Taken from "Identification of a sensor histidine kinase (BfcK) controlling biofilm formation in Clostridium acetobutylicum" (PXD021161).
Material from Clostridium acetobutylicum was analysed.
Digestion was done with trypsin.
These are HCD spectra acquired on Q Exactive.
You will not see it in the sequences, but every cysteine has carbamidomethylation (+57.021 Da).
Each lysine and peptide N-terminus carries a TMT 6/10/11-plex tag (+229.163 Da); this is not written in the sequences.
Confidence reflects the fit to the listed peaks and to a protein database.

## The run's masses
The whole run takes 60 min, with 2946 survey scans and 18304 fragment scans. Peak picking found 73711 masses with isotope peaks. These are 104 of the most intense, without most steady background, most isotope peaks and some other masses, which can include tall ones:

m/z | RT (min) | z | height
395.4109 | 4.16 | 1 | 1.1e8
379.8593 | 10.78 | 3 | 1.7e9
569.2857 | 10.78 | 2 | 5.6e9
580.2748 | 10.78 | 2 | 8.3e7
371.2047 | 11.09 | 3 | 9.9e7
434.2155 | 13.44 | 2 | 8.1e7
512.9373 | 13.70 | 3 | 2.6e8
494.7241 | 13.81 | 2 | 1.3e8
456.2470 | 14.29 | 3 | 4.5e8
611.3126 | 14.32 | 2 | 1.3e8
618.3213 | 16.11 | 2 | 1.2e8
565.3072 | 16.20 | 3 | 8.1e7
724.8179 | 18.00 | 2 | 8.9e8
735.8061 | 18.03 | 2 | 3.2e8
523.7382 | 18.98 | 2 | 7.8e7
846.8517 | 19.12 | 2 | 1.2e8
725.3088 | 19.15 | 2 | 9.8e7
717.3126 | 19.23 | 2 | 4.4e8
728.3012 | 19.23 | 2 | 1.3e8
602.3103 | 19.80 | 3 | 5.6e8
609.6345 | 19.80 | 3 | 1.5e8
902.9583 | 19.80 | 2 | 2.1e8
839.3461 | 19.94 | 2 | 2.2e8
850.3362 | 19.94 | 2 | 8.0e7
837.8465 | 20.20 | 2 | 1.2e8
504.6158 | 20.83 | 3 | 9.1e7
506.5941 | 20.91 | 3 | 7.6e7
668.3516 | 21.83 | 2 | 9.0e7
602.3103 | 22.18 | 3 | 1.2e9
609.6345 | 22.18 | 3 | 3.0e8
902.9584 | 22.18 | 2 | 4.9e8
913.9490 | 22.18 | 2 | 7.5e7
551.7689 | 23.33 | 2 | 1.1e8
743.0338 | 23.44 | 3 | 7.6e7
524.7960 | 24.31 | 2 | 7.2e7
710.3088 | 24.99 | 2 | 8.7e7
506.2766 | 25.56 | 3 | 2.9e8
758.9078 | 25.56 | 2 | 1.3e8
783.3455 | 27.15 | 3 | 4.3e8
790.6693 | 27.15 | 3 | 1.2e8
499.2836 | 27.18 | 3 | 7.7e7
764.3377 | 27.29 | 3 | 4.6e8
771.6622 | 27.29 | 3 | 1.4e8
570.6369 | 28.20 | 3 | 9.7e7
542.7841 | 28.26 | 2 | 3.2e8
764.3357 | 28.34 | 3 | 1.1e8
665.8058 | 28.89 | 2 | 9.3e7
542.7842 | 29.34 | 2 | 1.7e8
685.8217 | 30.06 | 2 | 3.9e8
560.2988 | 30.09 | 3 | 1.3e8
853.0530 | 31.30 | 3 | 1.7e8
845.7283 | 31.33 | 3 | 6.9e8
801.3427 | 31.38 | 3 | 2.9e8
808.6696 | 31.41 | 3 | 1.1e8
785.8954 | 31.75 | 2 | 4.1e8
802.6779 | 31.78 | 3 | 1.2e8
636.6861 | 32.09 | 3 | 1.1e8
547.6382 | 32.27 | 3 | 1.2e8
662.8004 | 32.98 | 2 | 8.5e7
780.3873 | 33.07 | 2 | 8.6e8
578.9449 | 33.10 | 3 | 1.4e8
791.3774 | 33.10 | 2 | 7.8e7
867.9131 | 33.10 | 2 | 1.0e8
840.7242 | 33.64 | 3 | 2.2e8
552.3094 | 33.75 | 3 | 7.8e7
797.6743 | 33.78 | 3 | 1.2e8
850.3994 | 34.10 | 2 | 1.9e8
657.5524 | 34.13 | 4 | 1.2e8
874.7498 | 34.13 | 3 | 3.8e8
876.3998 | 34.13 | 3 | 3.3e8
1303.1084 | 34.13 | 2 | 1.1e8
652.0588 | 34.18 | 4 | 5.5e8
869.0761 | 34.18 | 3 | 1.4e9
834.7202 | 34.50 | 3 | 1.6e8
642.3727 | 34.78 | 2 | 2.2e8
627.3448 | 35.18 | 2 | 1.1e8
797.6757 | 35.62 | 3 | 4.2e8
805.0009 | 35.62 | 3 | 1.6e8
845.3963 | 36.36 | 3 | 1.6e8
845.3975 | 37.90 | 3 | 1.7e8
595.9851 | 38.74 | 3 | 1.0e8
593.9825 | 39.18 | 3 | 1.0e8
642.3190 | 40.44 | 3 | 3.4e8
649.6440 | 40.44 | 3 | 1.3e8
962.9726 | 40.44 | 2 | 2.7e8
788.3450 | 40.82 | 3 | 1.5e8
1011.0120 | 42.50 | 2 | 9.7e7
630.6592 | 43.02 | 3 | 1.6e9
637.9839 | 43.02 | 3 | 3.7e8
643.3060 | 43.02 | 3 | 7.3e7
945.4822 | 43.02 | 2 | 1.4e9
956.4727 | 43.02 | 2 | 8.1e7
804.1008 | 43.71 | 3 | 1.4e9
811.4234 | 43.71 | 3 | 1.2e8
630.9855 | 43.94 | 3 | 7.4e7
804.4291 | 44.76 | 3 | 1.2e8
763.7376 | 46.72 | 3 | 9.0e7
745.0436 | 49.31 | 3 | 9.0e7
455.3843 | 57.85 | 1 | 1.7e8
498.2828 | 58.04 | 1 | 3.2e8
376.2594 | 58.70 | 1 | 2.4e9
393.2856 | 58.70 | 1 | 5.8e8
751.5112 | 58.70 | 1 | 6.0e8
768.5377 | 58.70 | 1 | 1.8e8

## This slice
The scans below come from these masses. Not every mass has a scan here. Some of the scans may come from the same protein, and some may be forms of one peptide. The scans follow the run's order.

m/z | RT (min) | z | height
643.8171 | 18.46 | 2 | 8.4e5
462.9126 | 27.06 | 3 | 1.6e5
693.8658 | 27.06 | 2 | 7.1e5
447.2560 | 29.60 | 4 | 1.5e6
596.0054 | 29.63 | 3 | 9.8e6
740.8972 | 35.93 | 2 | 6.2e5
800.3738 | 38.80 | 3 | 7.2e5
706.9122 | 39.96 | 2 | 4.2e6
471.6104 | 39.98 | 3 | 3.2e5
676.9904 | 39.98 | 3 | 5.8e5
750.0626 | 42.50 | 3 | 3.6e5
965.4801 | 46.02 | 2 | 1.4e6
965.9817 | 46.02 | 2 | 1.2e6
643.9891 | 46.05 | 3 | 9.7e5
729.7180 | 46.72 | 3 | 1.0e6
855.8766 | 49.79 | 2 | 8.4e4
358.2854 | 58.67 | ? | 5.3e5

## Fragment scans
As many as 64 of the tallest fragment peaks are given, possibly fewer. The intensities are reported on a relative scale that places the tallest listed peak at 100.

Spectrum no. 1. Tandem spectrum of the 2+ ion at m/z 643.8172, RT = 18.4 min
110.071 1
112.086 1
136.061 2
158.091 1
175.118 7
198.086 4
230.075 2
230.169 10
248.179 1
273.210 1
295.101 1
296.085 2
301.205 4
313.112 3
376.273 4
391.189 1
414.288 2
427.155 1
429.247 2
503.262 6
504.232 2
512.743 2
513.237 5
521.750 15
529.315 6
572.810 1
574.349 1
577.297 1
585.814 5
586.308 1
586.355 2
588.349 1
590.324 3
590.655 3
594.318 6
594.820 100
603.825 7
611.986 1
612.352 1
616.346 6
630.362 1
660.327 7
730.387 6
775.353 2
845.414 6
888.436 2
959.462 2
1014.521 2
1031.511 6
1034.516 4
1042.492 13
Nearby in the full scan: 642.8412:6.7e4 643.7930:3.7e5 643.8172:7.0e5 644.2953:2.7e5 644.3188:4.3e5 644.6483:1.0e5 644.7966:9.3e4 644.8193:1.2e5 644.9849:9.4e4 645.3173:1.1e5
Assignments:
y1: 175.118
y3: 391.189
b1: 301.205
b2: 414.288
b3: 529.315
b4: 630.362
y1-NH3: 158.091
y6-H3PO4: 660.327
y7-H3PO4: 775.353
y8-H3PO4: 888.436
b4-H2O: 612.352
b8-H3PO4: 1014.521
a1: 273.210
prec-H3PO4(2+): 594.820
imm R-NH3: 112.086
whole tag: 230.169
Candidate sequences:
1. AIDTVS[+79.9663]SER - 0.65
2. AIDT[+79.9663]VSSER - 0.20
Too few site-determining ions to place the modification firmly.
From: Flagellin (flaC, O69136)

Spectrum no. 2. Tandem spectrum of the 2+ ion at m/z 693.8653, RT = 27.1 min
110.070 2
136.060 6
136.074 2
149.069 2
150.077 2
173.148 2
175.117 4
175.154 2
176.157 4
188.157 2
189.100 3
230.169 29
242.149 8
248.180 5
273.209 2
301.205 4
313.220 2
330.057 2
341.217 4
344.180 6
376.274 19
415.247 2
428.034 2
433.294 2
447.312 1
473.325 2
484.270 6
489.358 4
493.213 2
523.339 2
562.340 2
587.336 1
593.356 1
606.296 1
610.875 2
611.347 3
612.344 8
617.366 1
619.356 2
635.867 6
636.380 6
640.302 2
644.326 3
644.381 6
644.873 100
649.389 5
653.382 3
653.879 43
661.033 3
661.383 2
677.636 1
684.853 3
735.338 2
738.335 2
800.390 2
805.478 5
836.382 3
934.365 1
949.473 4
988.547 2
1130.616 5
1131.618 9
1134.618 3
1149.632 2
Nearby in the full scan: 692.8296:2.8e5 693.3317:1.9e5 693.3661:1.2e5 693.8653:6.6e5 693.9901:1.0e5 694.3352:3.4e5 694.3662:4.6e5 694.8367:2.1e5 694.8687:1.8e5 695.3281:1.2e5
Assignments:
y1: 376.274
y2: 489.358
y3: 649.389
y5: 805.478
b1: 301.205
b3: 415.247
b6: 738.335
y8-H3PO4: 988.547
b4-H3PO4: 484.270
b7-H3PO4: 800.390
a1: 273.209
prec-H3PO4(2+): 644.873
prec-H2O(2+): 684.853
whole tag: 230.169
Candidate sequences:
1. AGGS[+79.9663]GVCIK - 0.99
From: Phosphoribosylformylglycinamidine cyclo-ligase (purM, Q97J93)

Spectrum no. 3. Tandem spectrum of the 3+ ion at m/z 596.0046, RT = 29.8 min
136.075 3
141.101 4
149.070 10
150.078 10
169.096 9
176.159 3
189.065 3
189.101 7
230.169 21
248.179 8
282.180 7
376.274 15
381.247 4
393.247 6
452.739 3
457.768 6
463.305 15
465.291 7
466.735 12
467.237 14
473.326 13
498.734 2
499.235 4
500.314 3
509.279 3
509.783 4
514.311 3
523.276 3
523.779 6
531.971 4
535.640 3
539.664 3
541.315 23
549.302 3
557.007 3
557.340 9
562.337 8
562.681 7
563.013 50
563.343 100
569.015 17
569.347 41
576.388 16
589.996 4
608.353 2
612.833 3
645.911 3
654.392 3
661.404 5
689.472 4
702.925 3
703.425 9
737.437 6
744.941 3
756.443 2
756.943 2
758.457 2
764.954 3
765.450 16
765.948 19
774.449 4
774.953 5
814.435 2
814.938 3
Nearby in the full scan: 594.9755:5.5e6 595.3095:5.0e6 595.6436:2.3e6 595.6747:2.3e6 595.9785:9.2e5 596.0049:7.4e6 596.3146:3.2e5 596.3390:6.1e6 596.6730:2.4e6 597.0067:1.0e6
Assignments:
y1: 376.274
y3: 562.337
y4: 661.404
b6(2+): 612.833
b3-H3PO4(2+): 393.247
b4-H3PO4(2+): 457.768
b5-H3PO4(2+): 514.311
prec-H3PO4(3+): 563.343
prec-H2O(3+): 589.996
whole tag: 230.169
Candidate sequences:
1. EKS[+79.9663]ELVGEK - 0.99
From: Polyhydroxyalkanoate synthesis regulator phasin (CA_C0034, Q97N05)

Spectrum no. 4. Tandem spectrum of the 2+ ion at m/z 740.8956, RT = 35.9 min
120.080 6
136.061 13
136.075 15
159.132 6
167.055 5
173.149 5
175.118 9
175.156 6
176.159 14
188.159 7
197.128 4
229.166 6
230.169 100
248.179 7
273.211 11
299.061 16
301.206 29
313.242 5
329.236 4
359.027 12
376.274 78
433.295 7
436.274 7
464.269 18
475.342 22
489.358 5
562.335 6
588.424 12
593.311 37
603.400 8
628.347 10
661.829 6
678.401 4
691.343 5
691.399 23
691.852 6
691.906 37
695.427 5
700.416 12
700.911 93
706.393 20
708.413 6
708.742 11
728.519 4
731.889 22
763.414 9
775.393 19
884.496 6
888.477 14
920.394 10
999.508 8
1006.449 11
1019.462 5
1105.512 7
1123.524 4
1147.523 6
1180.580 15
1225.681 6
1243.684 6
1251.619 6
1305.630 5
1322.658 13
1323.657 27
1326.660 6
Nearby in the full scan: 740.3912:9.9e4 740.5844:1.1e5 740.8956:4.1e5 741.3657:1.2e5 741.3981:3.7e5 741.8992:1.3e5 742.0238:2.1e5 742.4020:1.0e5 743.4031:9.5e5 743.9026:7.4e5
Assignments:
y1: 376.274
y2: 475.342
y4: 775.393
y5: 888.477
y7: 1180.580
b1: 301.206
b2: 464.269
b3: 593.311
b4: 706.393
b5: 763.414
b6: 1006.449
b7: 1105.512
y6-H2O: 999.508
a1: 273.211
a2: 436.274
a4: 678.401
prec-H3PO4(2+): 691.906
prec-H2O(2+): 731.889
imm Y: 136.075
whole tag: 230.169
Candidate sequences:
1. AYEIGY[+79.9663]VK - 0.99
From: Phosphoribosylformylglycinamidine cyclo-ligase (purM, Q97J93)

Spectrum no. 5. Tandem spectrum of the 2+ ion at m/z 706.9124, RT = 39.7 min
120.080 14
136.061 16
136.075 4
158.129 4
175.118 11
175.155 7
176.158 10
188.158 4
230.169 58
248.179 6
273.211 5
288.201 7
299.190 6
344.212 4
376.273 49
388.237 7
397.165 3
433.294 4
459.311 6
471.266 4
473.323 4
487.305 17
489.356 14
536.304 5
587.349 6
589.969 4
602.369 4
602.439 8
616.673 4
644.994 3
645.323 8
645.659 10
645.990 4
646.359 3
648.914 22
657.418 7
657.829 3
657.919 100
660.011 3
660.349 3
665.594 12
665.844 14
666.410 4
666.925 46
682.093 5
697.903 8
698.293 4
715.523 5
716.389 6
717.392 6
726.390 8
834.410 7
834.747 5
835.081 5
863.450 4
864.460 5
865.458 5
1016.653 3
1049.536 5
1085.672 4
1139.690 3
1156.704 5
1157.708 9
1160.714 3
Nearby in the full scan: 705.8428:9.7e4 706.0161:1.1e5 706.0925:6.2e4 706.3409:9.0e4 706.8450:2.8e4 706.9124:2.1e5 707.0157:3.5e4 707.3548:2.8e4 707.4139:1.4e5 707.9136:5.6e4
Assignments:
y1: 376.273
y2: 489.356
y3: 602.439
y4: 715.523
y7: 1016.653
b1: 397.165
b4: 698.293
prec-H3PO4(2+): 657.919
prec-H2O(2+): 697.903
whole tag: 230.169
Candidate sequences:
1. S[+79.9663]TAEIIIK - 0.99
From: TPR repeats containing protein (CA_C0324, Q97M74)

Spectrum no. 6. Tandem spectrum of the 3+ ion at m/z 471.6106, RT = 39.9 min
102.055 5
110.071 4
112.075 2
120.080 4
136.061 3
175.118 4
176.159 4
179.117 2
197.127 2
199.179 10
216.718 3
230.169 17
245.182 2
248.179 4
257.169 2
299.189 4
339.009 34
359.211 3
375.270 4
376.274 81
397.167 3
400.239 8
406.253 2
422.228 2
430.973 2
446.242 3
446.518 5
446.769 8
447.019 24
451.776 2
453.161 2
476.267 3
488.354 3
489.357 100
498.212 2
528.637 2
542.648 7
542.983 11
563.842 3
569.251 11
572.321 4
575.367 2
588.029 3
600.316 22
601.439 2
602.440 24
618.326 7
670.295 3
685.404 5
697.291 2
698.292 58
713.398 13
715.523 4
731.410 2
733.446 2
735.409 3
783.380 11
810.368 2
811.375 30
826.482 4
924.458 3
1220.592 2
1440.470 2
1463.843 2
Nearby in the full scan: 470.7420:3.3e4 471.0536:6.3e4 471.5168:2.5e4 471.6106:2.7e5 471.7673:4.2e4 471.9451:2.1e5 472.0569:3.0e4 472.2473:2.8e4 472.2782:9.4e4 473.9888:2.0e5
Same neutral mass as scan 5, at another charge and at about the same time. Shared peaks include scan 5's b1, b4, y1, y2, y3 and y4.
Assignments:
y1: 376.274
y2: 489.357
y2(2+): 245.182
y3: 602.440
y4: 715.523
b1: 397.167
b2: 498.212
b3: 569.251
b4: 698.292
b5: 811.375
b6: 924.458
b2-H3PO4: 400.239
b4-H3PO4: 600.316
b5-H3PO4: 713.398
b6-H3PO4: 826.482
a4: 670.295
a5: 783.380
imm E: 102.055
whole tag: 230.169
Candidate sequences:
1. S[+79.9663]TAEIIIK - 0.95
From: TPR repeats containing protein (CA_C0324, Q97M74)

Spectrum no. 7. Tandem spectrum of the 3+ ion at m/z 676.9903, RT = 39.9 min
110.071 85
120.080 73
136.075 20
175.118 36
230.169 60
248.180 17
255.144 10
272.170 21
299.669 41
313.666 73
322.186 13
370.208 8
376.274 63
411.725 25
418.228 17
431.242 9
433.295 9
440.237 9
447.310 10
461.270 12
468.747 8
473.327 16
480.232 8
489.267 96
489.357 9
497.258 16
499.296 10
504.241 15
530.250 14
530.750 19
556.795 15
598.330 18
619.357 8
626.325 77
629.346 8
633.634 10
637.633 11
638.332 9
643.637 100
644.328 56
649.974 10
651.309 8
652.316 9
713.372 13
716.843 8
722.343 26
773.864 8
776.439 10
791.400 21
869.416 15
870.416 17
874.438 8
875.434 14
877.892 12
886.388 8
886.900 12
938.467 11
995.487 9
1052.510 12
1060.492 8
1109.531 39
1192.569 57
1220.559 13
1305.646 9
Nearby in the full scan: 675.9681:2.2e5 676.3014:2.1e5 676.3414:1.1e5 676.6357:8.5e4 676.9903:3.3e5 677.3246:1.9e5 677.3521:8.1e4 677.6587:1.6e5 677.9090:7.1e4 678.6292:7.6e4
Assignments:
y1: 175.118
y2: 272.170
y4: 499.296
y6: 791.400
y7: 938.467
y8: 995.487
y9: 1052.510
y10: 1109.531
b2: 418.228
b3: 489.267
b4: 626.325
b4(2+): 313.666
b5(2+): 370.208
y2-NH3: 255.144
y11-H3PO4: 1192.569
y12-H3PO4: 1305.646
b6-H3PO4(2+): 411.725
b7-H3PO4(2+): 440.237
b8-H3PO4(2+): 468.747
b9-H3PO4(2+): 497.258
b12-H3PO4(2+): 716.843
b13-H3PO4(2+): 773.864
a3: 461.270
a4: 598.330
prec-H3PO4(3+): 644.328
internal-AHI: 322.186
imm H: 110.071
imm F: 120.080
imm Y: 136.075
whole tag: 230.169
Candidate sequences:
1. GMAHIT[+79.9663]GGGFYENIPR - 0.99
From: Phosphoribosylformylglycinamidine cyclo-ligase (purM, Q97J93)

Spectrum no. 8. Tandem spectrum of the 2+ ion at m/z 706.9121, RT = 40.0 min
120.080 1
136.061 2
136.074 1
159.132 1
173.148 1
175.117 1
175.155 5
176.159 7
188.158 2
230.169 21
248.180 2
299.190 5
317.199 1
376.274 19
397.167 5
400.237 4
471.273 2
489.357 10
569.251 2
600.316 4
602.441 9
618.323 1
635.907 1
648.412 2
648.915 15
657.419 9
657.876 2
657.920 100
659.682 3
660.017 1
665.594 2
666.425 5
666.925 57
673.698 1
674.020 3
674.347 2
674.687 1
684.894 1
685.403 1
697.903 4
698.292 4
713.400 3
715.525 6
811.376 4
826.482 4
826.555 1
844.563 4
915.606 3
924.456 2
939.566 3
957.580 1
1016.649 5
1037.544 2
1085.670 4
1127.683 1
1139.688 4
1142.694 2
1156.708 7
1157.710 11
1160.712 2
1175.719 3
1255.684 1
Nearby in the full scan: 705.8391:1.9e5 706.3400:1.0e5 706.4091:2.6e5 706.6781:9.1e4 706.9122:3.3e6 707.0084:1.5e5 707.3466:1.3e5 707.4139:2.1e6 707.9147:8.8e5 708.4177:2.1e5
The same neutral mass as scan 6, at another charge and at about the same time. Recurring here: that scan's b3, b4, b5, b6, y1, y2, y3 and y4.
Assignments:
y1: 376.274
y2: 489.357
y3: 602.441
y4: 715.525
y5: 844.563
y6: 915.606
y7: 1016.649
b1: 397.167
b3: 569.251
b4: 698.292
b5: 811.376
b6: 924.456
b7: 1037.544
y5-H2O: 826.555
b2-H3PO4: 400.237
b3-H3PO4: 471.273
b4-H3PO4: 600.316
b5-H3PO4: 713.400
b6-H3PO4: 826.482
b7-H3PO4: 939.566
prec-H3PO4(2+): 657.920
prec-H2O(2+): 697.903
whole tag: 230.169
Candidate sequences:
1. S[+79.9663]TAEIIIK - 0.98
From: TPR repeats containing protein (CA_C0324, Q97M74)

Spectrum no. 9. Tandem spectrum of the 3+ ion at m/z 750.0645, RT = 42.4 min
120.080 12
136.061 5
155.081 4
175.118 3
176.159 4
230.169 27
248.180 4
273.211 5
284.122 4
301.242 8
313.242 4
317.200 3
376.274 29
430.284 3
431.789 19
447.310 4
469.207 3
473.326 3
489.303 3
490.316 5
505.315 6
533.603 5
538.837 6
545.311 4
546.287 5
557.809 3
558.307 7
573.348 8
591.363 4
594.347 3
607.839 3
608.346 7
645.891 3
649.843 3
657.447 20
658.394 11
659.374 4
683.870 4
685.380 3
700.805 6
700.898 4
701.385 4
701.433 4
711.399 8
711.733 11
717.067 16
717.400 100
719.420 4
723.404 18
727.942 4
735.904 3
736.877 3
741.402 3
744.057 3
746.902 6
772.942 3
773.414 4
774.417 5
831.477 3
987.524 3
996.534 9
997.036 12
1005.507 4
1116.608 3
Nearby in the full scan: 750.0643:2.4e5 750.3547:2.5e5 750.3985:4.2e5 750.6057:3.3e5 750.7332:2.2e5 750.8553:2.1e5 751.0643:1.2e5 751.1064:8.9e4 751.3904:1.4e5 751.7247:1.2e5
Assignments:
y1: 376.274
y2: 505.315
y3(2+): 431.789
y4(2+): 489.303
y5(2+): 538.837
b1: 317.200
b2: 430.284
b4: 658.394
b7: 1005.507
y6-H3PO4(2+): 573.348
y9-H3PO4(2+): 746.902
prec-H3PO4(3+): 717.400
prec-H2O(3+): 744.057
whole tag: 230.169
Candidate sequences:
1. SILDTMDS[+79.9663]VDKEK - 0.98
From: sulfate adenylyltransferase (cysN, Q97MT1)

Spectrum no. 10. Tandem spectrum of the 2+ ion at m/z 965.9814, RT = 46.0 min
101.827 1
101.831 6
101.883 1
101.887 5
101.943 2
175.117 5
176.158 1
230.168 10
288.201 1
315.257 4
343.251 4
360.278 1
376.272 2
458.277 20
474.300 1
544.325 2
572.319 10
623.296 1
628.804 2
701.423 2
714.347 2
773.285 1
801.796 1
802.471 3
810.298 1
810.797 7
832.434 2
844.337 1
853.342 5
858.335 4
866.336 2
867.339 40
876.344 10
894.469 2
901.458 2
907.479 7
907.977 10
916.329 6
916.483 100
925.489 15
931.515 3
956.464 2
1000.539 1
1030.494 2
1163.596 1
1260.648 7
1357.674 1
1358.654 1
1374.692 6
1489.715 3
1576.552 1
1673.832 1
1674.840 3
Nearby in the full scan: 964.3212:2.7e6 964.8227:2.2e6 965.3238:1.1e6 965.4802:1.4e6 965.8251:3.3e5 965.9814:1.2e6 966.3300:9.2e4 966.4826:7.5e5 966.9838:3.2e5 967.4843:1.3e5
Assignments:
y1: 175.117
y2: 288.201
y4: 474.300
y7: 701.423
y8: 802.471
y9: 931.515
b1: 343.251
b2: 458.277
b3: 572.319
b5: 832.434
y10-H3PO4: 1000.539
y11-H3PO4: 1163.596
y12-H3PO4: 1260.648
y13-H3PO4: 1374.692
y14-H3PO4: 1489.715
b6-H3PO4: 901.458
b7-H3PO4: 1030.494
a1: 315.257
a3: 544.325
prec-H3PO4(2+): 916.483
prec-H2O(2+): 956.464
whole tag: 230.168
Candidate sequences:
1. IDNPYS[+79.9663]ETGGLSVLR at M+1 - 0.99
From: Dihydroxy-acid dehydratase (ilvD, Q97EE3)

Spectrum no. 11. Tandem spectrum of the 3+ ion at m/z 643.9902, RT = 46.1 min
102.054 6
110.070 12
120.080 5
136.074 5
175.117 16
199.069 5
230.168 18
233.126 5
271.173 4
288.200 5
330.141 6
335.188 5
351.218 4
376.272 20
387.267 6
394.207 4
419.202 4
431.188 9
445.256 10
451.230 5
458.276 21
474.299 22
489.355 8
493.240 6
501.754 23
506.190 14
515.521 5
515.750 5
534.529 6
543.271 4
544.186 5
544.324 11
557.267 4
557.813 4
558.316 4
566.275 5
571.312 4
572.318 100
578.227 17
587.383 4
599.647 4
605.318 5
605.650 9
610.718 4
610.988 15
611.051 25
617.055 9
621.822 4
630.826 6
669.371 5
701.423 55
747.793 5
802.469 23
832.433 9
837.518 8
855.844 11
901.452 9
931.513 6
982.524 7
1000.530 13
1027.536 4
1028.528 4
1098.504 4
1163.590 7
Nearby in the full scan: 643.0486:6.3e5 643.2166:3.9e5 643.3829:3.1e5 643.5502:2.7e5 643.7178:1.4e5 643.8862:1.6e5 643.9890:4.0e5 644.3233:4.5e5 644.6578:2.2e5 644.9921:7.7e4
Assignments:
y1: 175.117
y2: 288.200
y3: 387.267
y4: 474.299
y5: 587.383
y7: 701.423
y7(2+): 351.218
y8: 802.469
y9: 931.513
y10: 1098.504
b2: 458.276
b3: 572.318
b4: 669.371
b5: 832.433
y2-NH3: 271.173
y10-H3PO4: 1000.530
y11-H3PO4: 1163.590
y12-H3PO4(2+): 630.826
b6-H3PO4: 901.452
a3: 544.324
imm E: 102.054
imm Y: 136.074
whole tag: 230.168
Candidate sequences:
1. IDNPYS[+79.9663]ETGGLSVLR - 0.99
From: Dihydroxy-acid dehydratase (ilvD, Q97EE3)

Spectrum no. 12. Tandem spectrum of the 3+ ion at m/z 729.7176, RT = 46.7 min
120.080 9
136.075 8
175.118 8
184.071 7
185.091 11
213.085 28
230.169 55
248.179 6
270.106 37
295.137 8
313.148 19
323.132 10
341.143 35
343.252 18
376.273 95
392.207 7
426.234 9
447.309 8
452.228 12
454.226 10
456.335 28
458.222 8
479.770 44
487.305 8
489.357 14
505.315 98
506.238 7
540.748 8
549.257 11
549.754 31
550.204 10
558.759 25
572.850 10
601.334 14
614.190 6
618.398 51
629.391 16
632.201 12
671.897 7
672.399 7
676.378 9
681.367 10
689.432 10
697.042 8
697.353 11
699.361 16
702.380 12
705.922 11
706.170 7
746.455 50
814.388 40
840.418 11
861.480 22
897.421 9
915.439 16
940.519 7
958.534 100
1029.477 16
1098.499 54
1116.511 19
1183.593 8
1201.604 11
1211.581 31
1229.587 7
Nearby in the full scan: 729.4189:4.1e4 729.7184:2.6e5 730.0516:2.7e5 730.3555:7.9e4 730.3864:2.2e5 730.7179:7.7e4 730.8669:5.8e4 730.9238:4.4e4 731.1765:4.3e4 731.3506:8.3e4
Assignments:
y1: 376.273
y2: 505.315
y3: 618.398
y4: 689.432
y5: 746.455
y6: 861.480
y7: 958.534
y7(2+): 479.770
b1: 343.252
b2: 456.335
b3: 699.361
b4: 814.388
b5: 915.439
b6: 1029.477
b7: 1116.511
b8: 1229.587
y2-H2O: 487.305
y7-H2O: 940.519
b5-H2O: 897.421
b7-H2O: 1098.499
b8-H2O: 1211.581
a8: 1201.604
internal-PD-CO: 185.091
internal-PD: 213.085
internal-PDG: 270.106
internal-PDGA: 341.143
internal-PDGAI: 454.226
imm Y: 136.075
whole tag: 230.169
Candidate sequences:
1. LLY[+79.9663]DTNSLPDGAIEK - 0.99
From: sulfate adenylyltransferase (cysN, Q97MT1)

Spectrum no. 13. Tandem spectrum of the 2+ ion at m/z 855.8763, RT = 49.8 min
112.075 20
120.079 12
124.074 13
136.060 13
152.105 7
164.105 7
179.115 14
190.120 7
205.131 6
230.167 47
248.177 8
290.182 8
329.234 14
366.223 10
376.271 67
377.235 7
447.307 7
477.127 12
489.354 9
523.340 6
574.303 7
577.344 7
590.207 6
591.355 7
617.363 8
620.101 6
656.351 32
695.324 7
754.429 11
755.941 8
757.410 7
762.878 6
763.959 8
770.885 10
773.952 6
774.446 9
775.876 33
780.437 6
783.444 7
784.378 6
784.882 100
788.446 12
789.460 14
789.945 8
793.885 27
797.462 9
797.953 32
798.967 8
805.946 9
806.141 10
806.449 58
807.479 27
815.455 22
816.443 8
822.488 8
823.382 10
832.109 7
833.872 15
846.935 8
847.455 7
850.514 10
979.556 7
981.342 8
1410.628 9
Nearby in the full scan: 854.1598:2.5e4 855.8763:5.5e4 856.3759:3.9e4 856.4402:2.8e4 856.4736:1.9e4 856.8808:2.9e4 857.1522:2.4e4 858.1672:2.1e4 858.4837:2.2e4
Assignments: none made
Candidate sequences: no peptide assigned

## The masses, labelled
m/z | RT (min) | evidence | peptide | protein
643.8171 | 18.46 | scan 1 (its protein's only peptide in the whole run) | AIDTVS[+79.9663]SER (site uncertain) | flaC (rests on one peptide)
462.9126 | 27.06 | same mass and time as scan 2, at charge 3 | AGGS[+79.9663]GVCIK | purM
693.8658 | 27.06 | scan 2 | AGGS[+79.9663]GVCIK | purM
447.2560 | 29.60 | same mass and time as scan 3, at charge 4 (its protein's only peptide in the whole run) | EKS[+79.9663]ELVGEK | Polyhydroxyalkanoate synthesis regulator phasin (Q97N05) (rests on one peptide)
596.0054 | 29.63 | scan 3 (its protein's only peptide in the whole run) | EKS[+79.9663]ELVGEK | Polyhydroxyalkanoate synthesis regulator phasin (Q97N05) (rests on one peptide)
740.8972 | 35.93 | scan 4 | AYEIGY[+79.9663]VK | purM
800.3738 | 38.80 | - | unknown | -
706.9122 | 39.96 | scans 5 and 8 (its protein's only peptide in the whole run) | S[+79.9663]TAEIIIK | TPR repeats containing protein (Q97M74) (rests on one peptide)
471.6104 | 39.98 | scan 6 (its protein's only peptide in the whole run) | S[+79.9663]TAEIIIK | TPR repeats containing protein (Q97M74) (rests on one peptide)
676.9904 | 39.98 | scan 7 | GMAHIT[+79.9663]GGGFYENIPR | purM
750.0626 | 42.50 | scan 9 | SILDTMDS[+79.9663]VDKEK | cysN
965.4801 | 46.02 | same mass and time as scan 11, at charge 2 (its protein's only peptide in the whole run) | IDNPYS[+79.9663]ETGGLSVLR | ilvD (rests on one peptide)
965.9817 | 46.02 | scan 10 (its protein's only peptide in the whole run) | IDNPYS[+79.9663]ETGGLSVLR at M+1 | ilvD (rests on one peptide)
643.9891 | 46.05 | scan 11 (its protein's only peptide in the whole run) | IDNPYS[+79.9663]ETGGLSVLR | ilvD (rests on one peptide)
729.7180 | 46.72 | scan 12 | LLY[+79.9663]DTNSLPDGAIEK | cysN
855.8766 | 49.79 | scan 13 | unknown | -
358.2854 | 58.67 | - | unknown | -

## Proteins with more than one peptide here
- Scans 2, 4 and 7: 3 peptides of Phosphoribosylformylglycinamidine cyclo-ligase (purM, Q97J93). These scans cover residues 234-249 and 316-332 of its 332 residues.
- Scans 9 and 12: 2 peptides of sulfate adenylyltransferase (cysN, Q97MT1). These scans cover residues 26-40 and 202-214 of its 522 residues.